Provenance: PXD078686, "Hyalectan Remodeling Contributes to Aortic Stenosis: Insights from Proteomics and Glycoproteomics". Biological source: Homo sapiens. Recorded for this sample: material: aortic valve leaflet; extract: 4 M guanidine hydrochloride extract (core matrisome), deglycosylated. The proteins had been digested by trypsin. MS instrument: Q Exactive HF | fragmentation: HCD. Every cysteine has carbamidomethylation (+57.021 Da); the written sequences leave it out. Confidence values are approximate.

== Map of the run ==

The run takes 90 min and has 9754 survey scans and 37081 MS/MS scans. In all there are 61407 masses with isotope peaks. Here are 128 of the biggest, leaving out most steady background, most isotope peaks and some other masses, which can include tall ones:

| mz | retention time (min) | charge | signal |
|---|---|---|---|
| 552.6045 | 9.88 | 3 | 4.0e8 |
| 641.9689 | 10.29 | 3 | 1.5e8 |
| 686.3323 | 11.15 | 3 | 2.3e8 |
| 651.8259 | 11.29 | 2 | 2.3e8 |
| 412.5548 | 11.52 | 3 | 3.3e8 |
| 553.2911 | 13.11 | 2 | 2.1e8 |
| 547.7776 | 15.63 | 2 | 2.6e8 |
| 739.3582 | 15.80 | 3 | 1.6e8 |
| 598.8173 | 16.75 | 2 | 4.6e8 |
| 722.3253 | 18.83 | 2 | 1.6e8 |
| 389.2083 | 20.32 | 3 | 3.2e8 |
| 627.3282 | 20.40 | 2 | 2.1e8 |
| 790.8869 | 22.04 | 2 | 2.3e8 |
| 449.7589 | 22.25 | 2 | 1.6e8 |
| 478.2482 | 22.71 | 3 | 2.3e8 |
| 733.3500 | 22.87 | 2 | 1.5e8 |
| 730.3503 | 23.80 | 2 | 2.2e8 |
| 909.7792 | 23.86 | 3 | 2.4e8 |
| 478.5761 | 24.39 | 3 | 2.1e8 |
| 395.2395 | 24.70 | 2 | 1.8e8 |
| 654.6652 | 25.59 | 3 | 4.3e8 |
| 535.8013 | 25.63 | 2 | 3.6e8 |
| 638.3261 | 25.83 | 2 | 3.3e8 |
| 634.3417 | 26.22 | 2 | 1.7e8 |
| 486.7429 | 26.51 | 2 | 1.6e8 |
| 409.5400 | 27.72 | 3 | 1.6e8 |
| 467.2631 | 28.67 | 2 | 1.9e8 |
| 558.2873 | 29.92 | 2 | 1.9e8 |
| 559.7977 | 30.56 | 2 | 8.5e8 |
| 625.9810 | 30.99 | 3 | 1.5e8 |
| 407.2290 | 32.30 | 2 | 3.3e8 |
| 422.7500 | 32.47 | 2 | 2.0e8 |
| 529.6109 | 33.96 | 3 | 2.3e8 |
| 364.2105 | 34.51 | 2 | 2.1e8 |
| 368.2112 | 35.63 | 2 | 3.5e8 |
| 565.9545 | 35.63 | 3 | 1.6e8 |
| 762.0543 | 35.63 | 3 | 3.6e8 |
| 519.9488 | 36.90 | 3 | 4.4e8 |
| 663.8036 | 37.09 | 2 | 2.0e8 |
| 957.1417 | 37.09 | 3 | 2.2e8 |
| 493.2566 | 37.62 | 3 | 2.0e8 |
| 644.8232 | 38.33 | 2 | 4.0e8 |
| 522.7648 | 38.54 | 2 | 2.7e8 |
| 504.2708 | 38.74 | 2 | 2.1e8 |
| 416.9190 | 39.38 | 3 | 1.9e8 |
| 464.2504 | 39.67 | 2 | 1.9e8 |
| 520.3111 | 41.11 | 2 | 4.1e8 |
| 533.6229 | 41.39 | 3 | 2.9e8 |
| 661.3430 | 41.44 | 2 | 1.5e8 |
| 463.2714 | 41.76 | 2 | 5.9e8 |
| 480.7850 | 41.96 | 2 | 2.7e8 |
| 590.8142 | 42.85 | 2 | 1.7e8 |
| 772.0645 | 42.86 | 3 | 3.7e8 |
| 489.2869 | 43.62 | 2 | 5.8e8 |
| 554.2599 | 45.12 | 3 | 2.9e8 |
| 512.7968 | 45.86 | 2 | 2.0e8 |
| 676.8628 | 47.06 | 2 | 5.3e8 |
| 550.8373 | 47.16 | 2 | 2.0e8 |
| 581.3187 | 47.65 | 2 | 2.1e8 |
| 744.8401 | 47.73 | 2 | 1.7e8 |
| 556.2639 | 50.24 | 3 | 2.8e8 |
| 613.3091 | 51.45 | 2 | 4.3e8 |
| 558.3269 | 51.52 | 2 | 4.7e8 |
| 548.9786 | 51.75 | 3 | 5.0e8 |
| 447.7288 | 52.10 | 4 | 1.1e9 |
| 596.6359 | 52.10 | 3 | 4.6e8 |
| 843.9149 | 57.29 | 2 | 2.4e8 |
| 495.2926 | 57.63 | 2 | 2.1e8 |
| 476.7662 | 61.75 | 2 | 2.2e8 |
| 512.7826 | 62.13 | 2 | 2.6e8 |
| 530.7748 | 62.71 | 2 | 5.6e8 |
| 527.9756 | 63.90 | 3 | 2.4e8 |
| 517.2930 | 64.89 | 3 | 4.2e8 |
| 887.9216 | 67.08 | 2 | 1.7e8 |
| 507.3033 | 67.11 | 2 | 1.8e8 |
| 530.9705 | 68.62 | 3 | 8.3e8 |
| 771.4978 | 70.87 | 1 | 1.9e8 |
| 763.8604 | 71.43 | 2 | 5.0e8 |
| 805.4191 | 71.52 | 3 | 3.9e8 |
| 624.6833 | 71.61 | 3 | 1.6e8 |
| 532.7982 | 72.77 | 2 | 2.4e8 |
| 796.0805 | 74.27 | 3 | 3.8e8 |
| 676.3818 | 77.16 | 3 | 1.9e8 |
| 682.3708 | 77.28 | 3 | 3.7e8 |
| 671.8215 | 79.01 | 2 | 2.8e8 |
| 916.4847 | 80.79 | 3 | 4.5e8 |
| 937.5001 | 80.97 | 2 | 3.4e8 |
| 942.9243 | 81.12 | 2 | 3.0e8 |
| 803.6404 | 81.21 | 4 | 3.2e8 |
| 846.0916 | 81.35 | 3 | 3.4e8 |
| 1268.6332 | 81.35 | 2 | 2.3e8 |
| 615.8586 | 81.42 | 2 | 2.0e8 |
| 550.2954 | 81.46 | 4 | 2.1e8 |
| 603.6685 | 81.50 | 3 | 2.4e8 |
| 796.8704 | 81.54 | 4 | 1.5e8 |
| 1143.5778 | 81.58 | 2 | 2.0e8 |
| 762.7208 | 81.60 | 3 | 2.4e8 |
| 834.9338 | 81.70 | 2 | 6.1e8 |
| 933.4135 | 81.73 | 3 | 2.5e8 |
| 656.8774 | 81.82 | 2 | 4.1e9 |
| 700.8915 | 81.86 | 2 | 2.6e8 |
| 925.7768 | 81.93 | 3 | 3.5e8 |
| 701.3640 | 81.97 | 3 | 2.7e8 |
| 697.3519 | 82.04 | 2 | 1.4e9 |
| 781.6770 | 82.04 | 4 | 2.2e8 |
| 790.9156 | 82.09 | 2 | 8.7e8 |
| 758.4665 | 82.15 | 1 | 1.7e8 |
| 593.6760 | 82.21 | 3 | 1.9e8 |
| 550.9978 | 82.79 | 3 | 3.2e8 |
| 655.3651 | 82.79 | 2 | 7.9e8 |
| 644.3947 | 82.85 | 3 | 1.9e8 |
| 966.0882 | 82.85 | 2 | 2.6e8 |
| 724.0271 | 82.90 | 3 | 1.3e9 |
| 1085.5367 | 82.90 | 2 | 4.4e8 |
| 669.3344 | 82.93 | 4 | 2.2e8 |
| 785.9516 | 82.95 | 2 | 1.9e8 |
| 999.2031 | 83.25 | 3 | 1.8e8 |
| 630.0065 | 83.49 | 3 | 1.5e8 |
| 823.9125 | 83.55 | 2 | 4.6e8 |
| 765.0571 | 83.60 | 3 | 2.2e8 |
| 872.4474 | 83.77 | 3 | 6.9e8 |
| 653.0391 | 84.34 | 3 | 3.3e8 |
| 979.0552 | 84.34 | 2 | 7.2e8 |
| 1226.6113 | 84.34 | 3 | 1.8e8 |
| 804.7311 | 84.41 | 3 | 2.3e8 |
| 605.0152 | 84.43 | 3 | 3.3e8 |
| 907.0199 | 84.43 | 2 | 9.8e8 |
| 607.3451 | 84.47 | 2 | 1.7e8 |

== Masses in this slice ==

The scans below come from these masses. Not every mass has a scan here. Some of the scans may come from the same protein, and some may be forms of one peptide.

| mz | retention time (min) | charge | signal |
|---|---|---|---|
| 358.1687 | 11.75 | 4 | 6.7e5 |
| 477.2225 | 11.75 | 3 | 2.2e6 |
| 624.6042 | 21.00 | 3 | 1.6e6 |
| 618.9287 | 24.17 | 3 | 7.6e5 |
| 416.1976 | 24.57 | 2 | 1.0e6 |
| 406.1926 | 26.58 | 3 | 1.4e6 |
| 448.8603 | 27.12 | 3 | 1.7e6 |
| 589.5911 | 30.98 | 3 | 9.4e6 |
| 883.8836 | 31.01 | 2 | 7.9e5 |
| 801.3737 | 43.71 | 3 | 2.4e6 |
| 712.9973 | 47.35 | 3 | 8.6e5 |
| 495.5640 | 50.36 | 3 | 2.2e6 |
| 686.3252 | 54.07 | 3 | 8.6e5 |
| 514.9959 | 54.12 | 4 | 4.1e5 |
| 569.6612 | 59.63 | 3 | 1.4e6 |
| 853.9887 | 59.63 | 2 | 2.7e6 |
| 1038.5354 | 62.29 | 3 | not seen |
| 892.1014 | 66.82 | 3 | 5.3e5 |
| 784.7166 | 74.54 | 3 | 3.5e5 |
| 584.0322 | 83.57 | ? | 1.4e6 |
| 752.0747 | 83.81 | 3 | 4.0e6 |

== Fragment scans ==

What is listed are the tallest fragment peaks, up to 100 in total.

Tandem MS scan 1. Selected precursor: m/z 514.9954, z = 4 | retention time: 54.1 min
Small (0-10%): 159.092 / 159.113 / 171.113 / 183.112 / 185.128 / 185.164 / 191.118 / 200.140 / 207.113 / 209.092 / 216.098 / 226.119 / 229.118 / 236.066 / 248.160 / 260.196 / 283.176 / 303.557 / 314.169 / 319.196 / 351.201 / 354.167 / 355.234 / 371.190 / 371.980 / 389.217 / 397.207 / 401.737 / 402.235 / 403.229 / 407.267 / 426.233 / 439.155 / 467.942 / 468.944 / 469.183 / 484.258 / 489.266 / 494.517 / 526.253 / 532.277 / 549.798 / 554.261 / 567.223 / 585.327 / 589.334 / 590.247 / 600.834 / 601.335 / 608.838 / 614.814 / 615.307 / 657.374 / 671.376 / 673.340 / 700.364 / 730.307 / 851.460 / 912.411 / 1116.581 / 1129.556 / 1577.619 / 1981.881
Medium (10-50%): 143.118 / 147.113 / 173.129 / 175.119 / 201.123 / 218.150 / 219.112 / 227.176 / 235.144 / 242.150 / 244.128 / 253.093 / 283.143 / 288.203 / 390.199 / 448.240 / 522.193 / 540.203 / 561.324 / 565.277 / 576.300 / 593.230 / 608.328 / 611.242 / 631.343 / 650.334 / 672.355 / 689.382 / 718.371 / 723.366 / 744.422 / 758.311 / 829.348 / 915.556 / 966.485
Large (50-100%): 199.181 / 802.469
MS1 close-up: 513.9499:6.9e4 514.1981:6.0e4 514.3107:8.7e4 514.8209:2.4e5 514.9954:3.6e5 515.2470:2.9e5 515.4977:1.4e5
What it could be:
* DHGETAFAVYDKFSVGDAK - 0.99
Assignments: y1 (147.113), y2 (218.150), y4 (390.199), y5 (489.266), y6 (576.300), y7 (723.366), y8 (851.460), y8 2+ (426.233), y9 (966.485), y10 (1129.556), y10 2+ (565.277), y11 2+ (614.814), y12 2+ (650.334), b2 (253.093), b4 (439.155), b5 (540.203), b6 (611.242), b7 (758.311), b8 (829.348), y2-H2O (200.140), y2-NH3 (201.123), b5-H2O (522.193), b6-H2O (593.230), int. SVG-H2O (226.119), int. SVG (244.128), int. AFAV (389.217), int. YDKF (554.261)

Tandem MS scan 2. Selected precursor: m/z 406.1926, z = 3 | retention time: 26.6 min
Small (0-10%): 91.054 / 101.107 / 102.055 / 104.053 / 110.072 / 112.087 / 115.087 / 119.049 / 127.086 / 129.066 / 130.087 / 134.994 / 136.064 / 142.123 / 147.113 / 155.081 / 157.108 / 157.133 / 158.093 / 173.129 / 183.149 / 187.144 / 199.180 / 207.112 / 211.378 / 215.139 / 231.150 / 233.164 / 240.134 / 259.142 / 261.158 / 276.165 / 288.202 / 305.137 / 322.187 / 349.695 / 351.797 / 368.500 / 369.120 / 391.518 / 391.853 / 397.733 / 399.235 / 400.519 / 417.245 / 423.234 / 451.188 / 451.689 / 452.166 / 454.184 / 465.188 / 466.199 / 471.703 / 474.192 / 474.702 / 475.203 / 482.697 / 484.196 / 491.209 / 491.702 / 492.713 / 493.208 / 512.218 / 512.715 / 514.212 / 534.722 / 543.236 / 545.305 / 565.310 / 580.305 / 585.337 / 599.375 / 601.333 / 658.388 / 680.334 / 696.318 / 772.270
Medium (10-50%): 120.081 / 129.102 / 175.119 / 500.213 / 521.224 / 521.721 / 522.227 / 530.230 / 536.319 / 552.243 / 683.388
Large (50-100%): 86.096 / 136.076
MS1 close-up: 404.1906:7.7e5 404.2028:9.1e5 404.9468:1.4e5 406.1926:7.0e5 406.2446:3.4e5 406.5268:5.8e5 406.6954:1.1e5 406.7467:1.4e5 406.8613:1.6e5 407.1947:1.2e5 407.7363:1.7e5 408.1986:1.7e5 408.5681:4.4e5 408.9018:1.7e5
What it could be: no reliable match

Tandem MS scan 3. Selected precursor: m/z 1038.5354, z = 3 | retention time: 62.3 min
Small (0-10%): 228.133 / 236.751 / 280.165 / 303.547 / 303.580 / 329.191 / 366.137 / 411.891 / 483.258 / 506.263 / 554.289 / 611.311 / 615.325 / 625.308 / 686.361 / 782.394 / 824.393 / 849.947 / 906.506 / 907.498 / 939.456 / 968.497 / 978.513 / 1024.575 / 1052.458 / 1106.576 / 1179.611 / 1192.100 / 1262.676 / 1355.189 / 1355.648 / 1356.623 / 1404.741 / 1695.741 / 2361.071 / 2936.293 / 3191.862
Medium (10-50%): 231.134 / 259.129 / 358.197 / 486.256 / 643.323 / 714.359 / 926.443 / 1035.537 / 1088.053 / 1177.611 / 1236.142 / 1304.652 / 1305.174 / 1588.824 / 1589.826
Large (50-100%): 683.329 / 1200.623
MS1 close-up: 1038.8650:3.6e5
What it could be:
* Q(-nh3)PPVTHAPQPLLPGSVRPLPCGPQEAACR - 0.40
* none of these - 0.60
Assignments: y17 2+ (926.443), y20 2+ (1088.053), y22 2+ (1200.623), y23 2+ (1236.142), y24 2+ (1304.652), y25 2+ (1355.189), y26 2+ (1404.741), b5 (506.263), b6 (643.323), b7 (714.359), b9 (939.456), b12 (1262.676), y22-NH3 2+ (1192.100), b6-H2O (625.308), b20-H2O 2+ (1024.575), a6 (615.325), a7 (686.361)

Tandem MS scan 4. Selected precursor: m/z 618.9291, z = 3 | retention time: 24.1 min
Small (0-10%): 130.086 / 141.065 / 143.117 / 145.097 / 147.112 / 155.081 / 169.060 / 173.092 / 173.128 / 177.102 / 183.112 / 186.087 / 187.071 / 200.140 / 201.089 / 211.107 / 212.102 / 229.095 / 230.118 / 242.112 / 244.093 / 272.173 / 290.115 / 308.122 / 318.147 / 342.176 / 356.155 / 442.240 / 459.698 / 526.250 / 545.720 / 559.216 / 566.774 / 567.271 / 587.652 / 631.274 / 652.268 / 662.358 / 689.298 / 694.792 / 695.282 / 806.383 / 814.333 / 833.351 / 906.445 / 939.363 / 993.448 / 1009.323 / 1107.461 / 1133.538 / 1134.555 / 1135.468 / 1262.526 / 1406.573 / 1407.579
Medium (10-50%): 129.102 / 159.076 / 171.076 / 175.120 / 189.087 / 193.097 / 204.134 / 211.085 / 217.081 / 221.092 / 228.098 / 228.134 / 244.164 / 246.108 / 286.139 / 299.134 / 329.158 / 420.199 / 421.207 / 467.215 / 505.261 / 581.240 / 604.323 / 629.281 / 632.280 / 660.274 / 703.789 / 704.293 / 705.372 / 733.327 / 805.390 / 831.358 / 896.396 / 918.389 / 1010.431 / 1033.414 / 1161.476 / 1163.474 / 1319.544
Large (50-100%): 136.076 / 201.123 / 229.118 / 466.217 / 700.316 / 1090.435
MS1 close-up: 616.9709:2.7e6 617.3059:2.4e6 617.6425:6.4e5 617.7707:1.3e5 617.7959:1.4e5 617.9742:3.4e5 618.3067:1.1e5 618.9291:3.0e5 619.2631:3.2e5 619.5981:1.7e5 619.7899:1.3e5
What it could be:
* VEGYSGTAGDSMAYHN(-nh3)GR - 0.75
* none of these - 0.25
Assignments: y1 (175.120), y3 (329.158), y4 (466.217), y5 (629.281), y6 (700.316), y7 (831.358), y8 (918.389), y8 2+ (459.698), y9 (1033.414), y10 (1090.435), y10 2+ (545.720), y11 (1161.476), y11 2+ (581.240), y12 (1262.526), y13 (1319.544), y13 2+ (660.274), y14 (1406.573), y14 2+ (703.789), b2 (229.118), b3 (286.139), y7-NH3 (814.333), y14-H2O 2+ (694.792), y14-NH3 2+ (695.282), b2-H2O (211.107), a2 (201.123), int. GT-H2O (141.065), int. TA-CO (145.097), int. TA-H2O (155.081), int. GT (159.076), int. EG-H2O (169.060), int. TA (173.092), int. EG (187.071), int. GY-CO (193.097), int. GY (221.092), int. SGT-H2O (228.098), int. AGD (244.093), int. SGT (246.108), int. SMA (290.115), int. GYS (308.122), imm Y (136.076), y14 2+ 13C (704.293), y14 13C (1407.579)

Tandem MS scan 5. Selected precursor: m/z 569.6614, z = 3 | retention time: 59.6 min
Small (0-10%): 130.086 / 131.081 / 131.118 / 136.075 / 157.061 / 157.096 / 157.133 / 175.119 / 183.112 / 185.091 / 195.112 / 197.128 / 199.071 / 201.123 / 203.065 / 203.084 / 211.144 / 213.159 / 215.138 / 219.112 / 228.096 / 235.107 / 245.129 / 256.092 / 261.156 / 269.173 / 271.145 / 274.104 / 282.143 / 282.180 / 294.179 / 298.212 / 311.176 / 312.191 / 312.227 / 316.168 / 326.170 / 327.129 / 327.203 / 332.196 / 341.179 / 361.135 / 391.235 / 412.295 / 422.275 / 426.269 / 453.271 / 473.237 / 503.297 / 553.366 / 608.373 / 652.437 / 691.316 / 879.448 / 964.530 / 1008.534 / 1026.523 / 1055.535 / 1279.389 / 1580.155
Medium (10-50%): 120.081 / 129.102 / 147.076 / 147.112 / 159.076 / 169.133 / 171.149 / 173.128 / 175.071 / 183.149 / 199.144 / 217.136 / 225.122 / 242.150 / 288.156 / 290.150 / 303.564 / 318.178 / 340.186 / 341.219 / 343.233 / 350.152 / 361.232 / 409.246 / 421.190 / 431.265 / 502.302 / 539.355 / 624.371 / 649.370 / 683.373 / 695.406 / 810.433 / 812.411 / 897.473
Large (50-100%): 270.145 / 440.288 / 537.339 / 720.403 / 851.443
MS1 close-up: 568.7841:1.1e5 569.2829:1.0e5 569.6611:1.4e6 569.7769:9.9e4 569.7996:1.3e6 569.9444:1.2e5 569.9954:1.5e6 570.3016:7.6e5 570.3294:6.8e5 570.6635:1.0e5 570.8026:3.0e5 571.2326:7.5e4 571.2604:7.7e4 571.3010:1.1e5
What it could be:
* IQVVVLSASDASPPPVK - 0.99
Assignments: y1 (147.112), y3 (343.233), y5 (537.339), y5 2+ (269.173), y6 (624.371), y7 (695.406), y8 (810.433), y9 (897.473), y11 (1055.535), b2 (242.150), b3 (341.219), b4 (440.288), b5 (539.355), b6 (652.437), y1-H2O (129.102), y1-NH3 (130.086), y9-H2O (879.448), b2-NH3 (225.122), b4-H2O (422.275), a4 (412.295), int. ASD-H2O (256.092), int. ASD (274.104), int. SPP (282.143), int. PPV (294.179), int. VVV (298.212), int. VVL (312.227), int. QVV (327.203), int. SASD (361.135), int. PPPV (391.235), int. QVVV (426.269)

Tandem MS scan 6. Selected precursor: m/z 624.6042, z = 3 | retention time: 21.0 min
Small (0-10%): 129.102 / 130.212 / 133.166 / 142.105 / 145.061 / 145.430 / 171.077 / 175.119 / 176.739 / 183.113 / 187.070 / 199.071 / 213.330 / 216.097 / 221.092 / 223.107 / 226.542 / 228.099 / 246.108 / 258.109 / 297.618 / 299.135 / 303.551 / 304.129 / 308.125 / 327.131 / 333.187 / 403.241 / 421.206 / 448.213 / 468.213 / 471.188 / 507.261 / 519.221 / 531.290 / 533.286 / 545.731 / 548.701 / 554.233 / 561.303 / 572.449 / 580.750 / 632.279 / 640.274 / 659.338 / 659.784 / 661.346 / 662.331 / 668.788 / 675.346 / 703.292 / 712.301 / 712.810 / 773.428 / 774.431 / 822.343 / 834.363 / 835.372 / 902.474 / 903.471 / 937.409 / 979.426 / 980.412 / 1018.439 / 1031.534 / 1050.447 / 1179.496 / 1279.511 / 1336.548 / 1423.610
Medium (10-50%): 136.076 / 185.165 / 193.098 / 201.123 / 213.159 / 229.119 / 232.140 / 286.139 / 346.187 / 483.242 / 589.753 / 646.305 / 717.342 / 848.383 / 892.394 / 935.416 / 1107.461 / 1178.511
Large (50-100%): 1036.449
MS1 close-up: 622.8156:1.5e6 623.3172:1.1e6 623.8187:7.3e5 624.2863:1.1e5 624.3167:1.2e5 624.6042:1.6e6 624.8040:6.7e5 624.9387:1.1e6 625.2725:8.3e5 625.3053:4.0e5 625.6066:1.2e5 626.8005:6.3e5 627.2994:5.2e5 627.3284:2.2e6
What it could be:
* VEGYSGTAGDSMAYHNGR - 0.99
Assignments: y1 (175.119), y2 (232.140), y3 (346.187), y4 (483.242), y5 (646.305), y6 (717.342), y7 (848.383), y8 (935.416), y8 2+ (468.213), y9 (1050.447), y10 (1107.461), y10 2+ (554.233), y11 (1178.511), y11 2+ (589.753), y12 2+ (640.274), y13 2+ (668.788), y14 (1423.610), y14 2+ (712.301), y16 2+ (822.343), b2 (229.119), b3 (286.139), y11-H2O 2+ (580.750), y13-H2O 2+ (659.784), y14-H2O 2+ (703.292), a2 (201.123), int. SG (145.061), int. EG (187.070), int. GY-CO (193.098), int. GY (221.092), int. SGT-H2O (228.099), int. SGT (246.108), int. GYS (308.125), imm Y (136.076)

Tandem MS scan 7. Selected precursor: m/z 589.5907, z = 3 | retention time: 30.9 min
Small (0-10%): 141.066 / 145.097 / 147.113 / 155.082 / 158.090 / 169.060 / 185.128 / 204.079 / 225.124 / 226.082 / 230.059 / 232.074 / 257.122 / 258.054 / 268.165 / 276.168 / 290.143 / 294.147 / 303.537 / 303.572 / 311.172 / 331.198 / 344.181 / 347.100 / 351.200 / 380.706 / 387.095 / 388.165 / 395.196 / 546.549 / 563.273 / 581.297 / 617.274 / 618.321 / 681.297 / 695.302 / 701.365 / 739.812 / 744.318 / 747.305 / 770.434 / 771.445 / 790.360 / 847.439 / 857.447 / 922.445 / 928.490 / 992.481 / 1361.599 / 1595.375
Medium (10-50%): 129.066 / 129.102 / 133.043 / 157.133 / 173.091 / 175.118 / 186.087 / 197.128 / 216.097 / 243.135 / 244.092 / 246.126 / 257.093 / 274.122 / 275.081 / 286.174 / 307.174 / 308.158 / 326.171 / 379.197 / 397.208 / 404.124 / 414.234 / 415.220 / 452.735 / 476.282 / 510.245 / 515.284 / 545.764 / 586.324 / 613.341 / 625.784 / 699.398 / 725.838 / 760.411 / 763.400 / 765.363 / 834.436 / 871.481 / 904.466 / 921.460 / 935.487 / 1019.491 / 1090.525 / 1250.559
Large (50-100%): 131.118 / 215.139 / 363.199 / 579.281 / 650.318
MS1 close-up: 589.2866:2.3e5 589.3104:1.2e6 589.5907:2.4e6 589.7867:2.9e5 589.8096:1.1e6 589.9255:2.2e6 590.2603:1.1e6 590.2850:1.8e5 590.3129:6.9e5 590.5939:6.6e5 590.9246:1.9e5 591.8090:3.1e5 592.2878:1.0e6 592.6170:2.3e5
What it could be:
* LCNECADGSFHLSTR - 0.99
Assignments: y1 (175.118), y2 (276.168), y3 (363.199), y4 (476.282), y5 (613.341), y5 2+ (307.174), y6 (760.411), y6 2+ (380.706), y7 (847.439), y8 (904.466), y8 2+ (452.735), y9 (1019.491), y9 2+ (510.245), y10 (1090.525), y10 2+ (545.764), y11 (1250.559), y11 2+ (625.784), b2 (274.122), b3 (388.165), y1-NH3 (158.090), y7-H2O 2+ (415.220), y11-NH3 2+ (617.274), y12-H2O (1361.599), y12-H2O 2+ (681.297), a2 (246.126), int. ADG (244.092), int. CAD (347.100), int. CNE (404.124), imm C(cam) (133.043)
Further peaks fit a co-eluting peptide: EITALAPSTM(ox)K, 2+, precursor 589.31. Ions: y1 (147.113), b2 (243.135), y2 (294.147), b3 (344.181), y3 (395.196), y5 (579.281), y6 (650.318), y7 (763.400), y8 (834.436), y9 (935.487)

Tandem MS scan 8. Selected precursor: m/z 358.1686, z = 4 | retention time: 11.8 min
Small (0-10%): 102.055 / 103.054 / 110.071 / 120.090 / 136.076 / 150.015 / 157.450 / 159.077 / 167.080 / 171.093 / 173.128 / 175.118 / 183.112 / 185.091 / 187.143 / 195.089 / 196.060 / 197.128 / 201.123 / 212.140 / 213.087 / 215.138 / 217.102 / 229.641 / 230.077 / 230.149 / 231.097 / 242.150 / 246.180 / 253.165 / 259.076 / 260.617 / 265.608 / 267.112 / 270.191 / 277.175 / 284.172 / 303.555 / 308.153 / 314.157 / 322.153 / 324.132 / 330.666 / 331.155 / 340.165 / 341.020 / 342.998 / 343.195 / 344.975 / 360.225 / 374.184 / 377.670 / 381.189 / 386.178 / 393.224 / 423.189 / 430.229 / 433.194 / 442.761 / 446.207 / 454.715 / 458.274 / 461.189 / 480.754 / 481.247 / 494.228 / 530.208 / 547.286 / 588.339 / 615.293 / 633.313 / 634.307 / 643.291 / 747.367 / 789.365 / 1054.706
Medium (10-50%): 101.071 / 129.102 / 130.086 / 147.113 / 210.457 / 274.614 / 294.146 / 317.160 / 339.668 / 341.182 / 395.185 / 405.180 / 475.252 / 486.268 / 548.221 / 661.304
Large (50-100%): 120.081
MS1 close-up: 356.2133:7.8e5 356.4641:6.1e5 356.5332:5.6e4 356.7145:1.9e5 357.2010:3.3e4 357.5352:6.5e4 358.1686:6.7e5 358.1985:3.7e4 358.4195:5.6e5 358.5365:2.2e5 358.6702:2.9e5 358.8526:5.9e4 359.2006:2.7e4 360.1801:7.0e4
What it could be:
* GHEHSIQFAEM(ox)K - 0.99
Assignments: y1 (147.113), y2 (294.146), y3 (423.189), y4 (494.228), b2 (195.089), b3 (324.132), b4 (461.189), b4 2+ (231.097), b5 (548.221), b5 2+ (274.614), b6 (661.304), b6 2+ (331.155), b7 (789.365), b7 2+ (395.185), y1-H2O (129.102), y1-NH3 (130.086), y2-CH4SO (230.149), y3-H2O (405.180), y4-CH4SO (430.229), b5-H2O (530.208), b5-H2O 2+ (265.608), b6-H2O (643.291), b6-H2O 2+ (322.153), b7-H2O 2+ (386.178), a4 (433.194), a6 (633.313), int. SI-CO (173.128), int. SI-H2O (183.112), int. SI (201.123), int. IQ (242.150), imm Q (101.071), imm E (102.055), imm H (110.071), imm F (120.081)
Further peaks fit a co-eluting peptide: LRSEIDNVK, 3+, precursor 358.54. Ions: y2 (246.180), b2 (270.191), y3 (360.225), y4 (475.252), b4 (486.268), y5 (588.339)

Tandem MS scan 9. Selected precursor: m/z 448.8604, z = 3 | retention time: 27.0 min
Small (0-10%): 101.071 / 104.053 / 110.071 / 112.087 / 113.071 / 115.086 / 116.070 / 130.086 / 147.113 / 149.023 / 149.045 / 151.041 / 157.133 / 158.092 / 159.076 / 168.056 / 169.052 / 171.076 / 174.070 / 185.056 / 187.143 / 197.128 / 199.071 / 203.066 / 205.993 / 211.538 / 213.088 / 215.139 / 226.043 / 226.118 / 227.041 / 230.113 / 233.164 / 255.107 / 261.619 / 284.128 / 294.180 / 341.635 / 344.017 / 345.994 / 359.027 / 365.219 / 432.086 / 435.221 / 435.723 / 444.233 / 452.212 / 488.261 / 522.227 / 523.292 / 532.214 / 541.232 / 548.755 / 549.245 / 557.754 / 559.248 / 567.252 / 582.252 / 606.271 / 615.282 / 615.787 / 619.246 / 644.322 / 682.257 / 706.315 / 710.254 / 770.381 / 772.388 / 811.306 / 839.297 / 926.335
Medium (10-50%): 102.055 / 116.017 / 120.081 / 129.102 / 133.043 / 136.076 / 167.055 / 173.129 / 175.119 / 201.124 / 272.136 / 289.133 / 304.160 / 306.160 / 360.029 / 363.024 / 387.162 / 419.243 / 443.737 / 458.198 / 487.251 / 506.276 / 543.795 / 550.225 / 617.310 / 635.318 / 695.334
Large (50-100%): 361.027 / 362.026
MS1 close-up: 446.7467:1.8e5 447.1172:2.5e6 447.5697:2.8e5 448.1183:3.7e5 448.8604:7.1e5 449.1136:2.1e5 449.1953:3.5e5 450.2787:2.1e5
What it could be:
* DDRYCESIMR - 0.99
Assignments: y1 (175.119), y2 (306.160), y3 (419.243), y4 (506.276), y5 (635.318), y8 2+ (557.754), b3 (387.162), b4 (550.225), b5 (710.254), b6 (839.297), b7 (926.335), y1-NH3 (158.092), y2-NH3 (289.133), y4-H2O (488.261), y5-H2O (617.310), y8-H2O 2+ (548.755), y8-NH3 2+ (549.245), y9-H2O 2+ (606.271), b4-H2O (532.214), a2 (203.066), a4 (522.227), a5 (682.257), a6 (811.306), imm E (102.055), imm M (104.053), imm R-NH3 (112.087), imm C(cam) (133.043), imm Y (136.076)

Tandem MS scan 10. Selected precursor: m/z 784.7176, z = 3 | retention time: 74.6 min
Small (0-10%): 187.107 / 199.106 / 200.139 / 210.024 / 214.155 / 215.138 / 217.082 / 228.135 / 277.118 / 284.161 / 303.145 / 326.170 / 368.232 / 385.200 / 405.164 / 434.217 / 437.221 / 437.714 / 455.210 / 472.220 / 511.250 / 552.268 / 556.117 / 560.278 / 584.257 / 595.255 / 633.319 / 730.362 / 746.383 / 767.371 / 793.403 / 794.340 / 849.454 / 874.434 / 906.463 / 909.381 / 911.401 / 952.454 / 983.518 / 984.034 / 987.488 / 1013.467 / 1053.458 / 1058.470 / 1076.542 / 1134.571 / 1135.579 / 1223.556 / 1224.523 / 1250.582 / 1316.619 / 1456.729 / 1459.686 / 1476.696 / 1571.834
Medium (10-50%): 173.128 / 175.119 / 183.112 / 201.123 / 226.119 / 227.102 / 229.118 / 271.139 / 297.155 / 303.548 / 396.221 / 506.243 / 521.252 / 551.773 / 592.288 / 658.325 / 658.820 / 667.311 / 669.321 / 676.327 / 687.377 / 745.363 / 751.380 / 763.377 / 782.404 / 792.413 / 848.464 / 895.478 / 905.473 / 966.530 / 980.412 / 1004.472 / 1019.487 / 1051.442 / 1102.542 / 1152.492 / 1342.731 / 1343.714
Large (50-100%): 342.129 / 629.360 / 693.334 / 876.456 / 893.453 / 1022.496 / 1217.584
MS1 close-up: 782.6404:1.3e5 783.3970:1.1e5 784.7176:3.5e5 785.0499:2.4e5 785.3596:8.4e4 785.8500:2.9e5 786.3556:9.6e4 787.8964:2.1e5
What it could be:
* RAYDGLSLPEDIETVTASQMR - 0.90
Assignments: y1 (175.119), y3 (434.217), y4 (521.252), y5 (592.288), y6 (693.334), y7 (792.413), y8 (893.453), y9 (1022.496), y10 (1135.579), y11 (1250.582), y13 (1476.696), b4 (506.243), b7 (763.377), b8 (876.456), b10 (1102.542), b10 2+ (551.773), b11 (1217.584), b13 (1459.686), b13 2+ (730.362), y9-H2O (1004.472), b6-H2O (658.325), b7-H2O (745.363), a8 (848.464), int. PED (342.129), int. PEDIE (584.257)

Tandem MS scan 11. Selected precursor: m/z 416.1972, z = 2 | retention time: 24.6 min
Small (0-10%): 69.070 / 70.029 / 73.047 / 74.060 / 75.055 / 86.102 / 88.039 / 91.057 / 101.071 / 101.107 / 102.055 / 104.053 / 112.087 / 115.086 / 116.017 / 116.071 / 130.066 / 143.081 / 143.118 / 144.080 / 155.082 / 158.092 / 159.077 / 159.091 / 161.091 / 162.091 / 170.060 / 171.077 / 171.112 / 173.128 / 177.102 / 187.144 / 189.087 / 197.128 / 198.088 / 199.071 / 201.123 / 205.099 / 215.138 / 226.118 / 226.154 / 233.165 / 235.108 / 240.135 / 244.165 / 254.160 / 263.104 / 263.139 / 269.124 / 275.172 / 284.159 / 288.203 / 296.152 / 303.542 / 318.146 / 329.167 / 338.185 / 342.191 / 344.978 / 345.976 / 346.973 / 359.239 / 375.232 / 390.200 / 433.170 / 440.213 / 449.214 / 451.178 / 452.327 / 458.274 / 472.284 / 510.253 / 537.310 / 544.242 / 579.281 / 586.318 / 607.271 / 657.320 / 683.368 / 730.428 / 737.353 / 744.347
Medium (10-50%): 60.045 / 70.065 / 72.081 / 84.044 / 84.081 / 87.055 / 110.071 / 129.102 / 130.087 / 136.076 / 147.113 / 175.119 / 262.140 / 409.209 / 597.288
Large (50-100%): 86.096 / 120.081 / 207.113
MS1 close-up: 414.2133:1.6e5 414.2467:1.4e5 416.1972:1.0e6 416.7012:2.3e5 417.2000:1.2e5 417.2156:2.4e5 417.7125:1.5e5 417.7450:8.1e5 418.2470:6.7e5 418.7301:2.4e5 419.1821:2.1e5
What it could be:
* SFSTFDK - 0.99
Assignments: y1 (147.113), y2 (262.140), y3 (409.209), y4 (510.253), y5 (597.288), b2 (235.108), y1-H2O (129.102), y1-NH3 (130.087), y5-H2O (579.281), a1 (60.045), a2 (207.113), int. ST-CO (161.091), int. ST-H2O (171.077), int. ST (189.087), int. FD (263.104), imm T (74.060), imm K-NH3 (84.081), imm D (88.039), imm K (101.107), imm F (120.081)

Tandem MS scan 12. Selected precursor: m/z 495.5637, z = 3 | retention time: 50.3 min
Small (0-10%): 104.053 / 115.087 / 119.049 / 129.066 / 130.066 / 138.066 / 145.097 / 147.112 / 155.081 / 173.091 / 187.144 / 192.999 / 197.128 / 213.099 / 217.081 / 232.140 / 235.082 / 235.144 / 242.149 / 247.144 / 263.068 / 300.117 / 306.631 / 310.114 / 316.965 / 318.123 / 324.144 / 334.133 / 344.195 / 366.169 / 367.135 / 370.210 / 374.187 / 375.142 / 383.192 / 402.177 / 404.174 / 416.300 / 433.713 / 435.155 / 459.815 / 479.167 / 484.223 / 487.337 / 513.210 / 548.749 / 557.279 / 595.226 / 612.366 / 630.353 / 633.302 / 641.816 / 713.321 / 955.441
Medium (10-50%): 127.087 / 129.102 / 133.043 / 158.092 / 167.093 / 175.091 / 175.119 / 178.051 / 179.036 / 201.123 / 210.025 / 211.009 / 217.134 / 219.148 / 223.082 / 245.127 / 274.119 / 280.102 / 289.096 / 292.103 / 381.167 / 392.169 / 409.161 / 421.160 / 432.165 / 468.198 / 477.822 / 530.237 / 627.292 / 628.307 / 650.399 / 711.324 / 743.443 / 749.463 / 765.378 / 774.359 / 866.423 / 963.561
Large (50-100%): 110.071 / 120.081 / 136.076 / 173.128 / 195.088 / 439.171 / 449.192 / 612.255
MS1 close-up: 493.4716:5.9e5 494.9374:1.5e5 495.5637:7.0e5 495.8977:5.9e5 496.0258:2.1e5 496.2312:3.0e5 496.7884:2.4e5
What it could be: unidentified

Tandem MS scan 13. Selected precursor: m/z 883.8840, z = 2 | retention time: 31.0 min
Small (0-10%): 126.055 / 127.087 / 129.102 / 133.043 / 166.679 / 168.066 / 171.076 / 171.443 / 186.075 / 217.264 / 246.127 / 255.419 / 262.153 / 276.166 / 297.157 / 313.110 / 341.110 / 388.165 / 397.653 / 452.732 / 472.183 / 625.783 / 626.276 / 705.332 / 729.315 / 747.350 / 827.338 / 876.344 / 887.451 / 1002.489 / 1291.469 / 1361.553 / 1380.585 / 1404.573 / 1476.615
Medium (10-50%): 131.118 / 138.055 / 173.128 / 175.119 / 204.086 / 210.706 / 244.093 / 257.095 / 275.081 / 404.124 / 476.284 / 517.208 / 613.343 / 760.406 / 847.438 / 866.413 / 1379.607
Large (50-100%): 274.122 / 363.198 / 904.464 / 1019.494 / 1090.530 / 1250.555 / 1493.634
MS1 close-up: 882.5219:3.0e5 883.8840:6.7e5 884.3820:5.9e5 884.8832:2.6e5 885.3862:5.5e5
The same neutral mass as scan 7, in a different charge state and at about the same time. The peaks in common include scan 7's y6, y7, y8, y8 2+, y9, y10, y11 and y11 2+.
What it could be:
* LCNECADGSFHLSTR - 0.99
Assignments: y1 (175.119), y2 (276.166), y3 (363.198), y4 (476.284), y5 (613.343), y6 (760.406), y7 (847.438), y8 (904.464), y8 2+ (452.732), y9 (1019.494), y10 (1090.530), y11 (1250.555), y11 2+ (625.783), y12 (1379.607), y13 (1493.634), y14 2+ (827.338), b2 (274.122), b3 (388.165), b4 (517.208), b11 (1291.469), b12 (1404.573), y8-NH3 (887.451), y13-NH3 (1476.615), a2 (246.127), int. NE (244.093), int. CN (275.081), int. CNE (404.124), imm C(cam) (133.043)

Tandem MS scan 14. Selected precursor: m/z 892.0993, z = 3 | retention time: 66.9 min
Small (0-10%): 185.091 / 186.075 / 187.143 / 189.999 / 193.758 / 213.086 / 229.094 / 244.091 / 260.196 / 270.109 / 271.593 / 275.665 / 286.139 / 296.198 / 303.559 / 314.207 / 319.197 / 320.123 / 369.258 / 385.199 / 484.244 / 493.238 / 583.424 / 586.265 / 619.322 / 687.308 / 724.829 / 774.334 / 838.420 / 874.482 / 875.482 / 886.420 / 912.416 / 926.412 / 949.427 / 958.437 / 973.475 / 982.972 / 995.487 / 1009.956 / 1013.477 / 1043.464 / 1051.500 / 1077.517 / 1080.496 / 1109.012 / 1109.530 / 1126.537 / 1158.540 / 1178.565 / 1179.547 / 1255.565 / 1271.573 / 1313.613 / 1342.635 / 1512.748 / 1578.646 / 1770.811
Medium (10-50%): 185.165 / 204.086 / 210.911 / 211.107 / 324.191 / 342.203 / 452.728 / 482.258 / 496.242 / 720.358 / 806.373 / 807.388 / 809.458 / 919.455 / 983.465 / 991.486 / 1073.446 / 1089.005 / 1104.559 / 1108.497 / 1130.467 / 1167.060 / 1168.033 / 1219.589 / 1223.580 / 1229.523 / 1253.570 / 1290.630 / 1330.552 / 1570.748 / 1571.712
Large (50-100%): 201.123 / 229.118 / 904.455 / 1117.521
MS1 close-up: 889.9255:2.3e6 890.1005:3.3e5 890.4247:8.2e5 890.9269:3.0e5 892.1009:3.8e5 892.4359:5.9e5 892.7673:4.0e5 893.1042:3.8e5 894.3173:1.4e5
What it could be: unidentified

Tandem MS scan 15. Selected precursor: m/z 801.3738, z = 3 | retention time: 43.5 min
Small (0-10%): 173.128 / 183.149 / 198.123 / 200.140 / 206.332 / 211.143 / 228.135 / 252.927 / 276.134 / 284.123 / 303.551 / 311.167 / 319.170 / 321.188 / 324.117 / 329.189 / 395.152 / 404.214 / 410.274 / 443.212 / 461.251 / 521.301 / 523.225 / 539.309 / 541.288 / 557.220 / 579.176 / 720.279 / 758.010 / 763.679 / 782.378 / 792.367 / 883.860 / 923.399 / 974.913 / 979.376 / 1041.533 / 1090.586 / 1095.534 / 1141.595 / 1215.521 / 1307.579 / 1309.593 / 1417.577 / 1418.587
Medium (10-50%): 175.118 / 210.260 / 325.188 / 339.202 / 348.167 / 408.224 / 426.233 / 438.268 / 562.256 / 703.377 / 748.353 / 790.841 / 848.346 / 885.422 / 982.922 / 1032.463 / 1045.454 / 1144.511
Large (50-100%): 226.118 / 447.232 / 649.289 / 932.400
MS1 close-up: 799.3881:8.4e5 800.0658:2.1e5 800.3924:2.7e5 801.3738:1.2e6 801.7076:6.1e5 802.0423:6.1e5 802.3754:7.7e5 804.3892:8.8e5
What it could be:
* IPQVTPADSGEYVCHVSN(deam)GAGSR - 0.99
Assignments: y1 (175.118), y3 (319.170), y5 (447.232), y6 (562.256), y7 (649.289), y8 (748.353), y9 (885.422), y9 2+ (443.212), y10 (1045.454), y10 2+ (523.225), y11 (1144.511), y12 (1307.579), y15 2+ (790.841), y16 2+ (848.346), y17 2+ (883.860), y18 2+ (932.400), y19 2+ (982.922), y20 2+ (1032.463), y22 3+ (763.679), b2 (211.143), b3 (339.202), b4 (438.268), b5 (539.309), b11 (1095.534), y13-H2O (1418.587), y18-H2O 2+ (923.399), b3-H2O (321.188), b5-H2O (521.301), a2 (183.149), a4 (410.274), int. PQ-CO (198.123), int. QV-CO (200.140), int. PQ (226.118), int. QV (228.135), int. PAD (284.123), int. PQV (325.188), int. PQVT (426.233), int. PADSGE (557.220)

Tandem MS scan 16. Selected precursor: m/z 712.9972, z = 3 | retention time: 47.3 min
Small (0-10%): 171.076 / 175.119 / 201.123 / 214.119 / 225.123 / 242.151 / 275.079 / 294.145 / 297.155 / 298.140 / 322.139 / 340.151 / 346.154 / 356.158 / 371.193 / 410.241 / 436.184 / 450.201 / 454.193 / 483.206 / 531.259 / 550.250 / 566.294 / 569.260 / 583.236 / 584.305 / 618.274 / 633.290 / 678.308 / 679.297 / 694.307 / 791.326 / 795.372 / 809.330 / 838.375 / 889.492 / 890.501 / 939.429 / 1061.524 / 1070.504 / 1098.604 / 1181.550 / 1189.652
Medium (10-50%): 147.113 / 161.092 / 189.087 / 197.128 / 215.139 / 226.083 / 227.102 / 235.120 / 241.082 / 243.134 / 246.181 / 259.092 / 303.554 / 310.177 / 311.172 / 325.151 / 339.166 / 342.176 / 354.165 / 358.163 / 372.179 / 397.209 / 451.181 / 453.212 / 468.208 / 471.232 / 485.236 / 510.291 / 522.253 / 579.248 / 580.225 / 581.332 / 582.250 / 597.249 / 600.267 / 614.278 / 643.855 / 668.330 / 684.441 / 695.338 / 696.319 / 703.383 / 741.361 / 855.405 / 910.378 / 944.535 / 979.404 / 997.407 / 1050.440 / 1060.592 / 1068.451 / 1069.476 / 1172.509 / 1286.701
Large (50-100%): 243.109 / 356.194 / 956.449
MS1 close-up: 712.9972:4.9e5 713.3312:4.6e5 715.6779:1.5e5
What it could be:
* STFDKDTDSAITNCALSYK - 0.98
Assignments: y1 (147.113), y2 (310.177), y3 (397.209), y4 (510.291), y5 (581.332), y6 (741.361), y7 (855.405), y8 (956.449), b2 (189.087), b4 (451.181), b6 (694.307), b8 (910.378), b9 (997.407), b10 (1068.451), y7-NH3 (838.375), y8-NH3 (939.429), b2-H2O (171.076), b9-H2O (979.404), b10-H2O (1050.440), b12-NH3 2+ (633.290), a2 (161.092)

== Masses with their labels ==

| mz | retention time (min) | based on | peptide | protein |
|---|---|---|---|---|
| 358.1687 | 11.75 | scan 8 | GHEHSIQFAEM(ox)K | TNC |
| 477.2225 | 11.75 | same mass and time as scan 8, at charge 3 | GHEHSIQFAEM(ox)K | TNC |
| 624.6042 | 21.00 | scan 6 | VEGYSGTAGDSMAYHNGR | TNC |
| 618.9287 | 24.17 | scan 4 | VEGYSGTAGDSMAYHN(-nh3)GR (uncertain) | TNC, if the peptide is right |
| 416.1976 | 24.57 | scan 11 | SFSTFDK | TNC |
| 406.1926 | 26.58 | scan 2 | unlabelled | - |
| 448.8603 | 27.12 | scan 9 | DDRYCESIMR | ANG |
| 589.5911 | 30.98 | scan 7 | LCNECADGSFHLSTR | HSPG2 |
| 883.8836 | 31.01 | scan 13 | LCNECADGSFHLSTR | HSPG2 |
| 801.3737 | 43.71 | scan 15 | IPQVTPADSGEYVCHVSN(deam)GAGSR | HSPG2 |
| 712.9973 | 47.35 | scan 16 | STFDKDTDSAITNCALSYK | TNC |
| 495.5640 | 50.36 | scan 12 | unlabelled | - |
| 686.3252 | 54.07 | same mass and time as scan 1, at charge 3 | DHGETAFAVYDKFSVGDAK | TNC |
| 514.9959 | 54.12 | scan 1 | DHGETAFAVYDKFSVGDAK | TNC |
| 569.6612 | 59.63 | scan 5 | IQVVVLSASDASPPPVK | HSPG2 |
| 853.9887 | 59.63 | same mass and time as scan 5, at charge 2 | IQVVVLSASDASPPPVK | HSPG2 |
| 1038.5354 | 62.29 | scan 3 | Q(-nh3)PPVTHAPQPLLPGSVRPLPCGPQEAACR (only a guess) | HSPG2, if the peptide is right |
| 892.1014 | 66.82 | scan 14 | unlabelled | - |
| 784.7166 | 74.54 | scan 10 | RAYDGLSLPEDIETVTASQMR | HSPG2 |
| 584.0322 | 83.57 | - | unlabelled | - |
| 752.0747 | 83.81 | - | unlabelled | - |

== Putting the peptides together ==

- Scans 1, 6, 8, 11 and 16: 5 peptides of Tenascin (TNC, P24821). These scans cover residues 2078-2096, 2103-2141 and 2174-2185 of its 2201 residues. Scan 4 may belong here too.
- Scans 5, 7, 10, 13 and 15: 4 peptides of Basement membrane-specific heparan sulfate proteoglycan core protein (HSPG2, P98160). These scans cover residues 27-47, 902-916, 2038-2054 and 2587-2609 of its 4391 residues. Scan 3 may belong here too.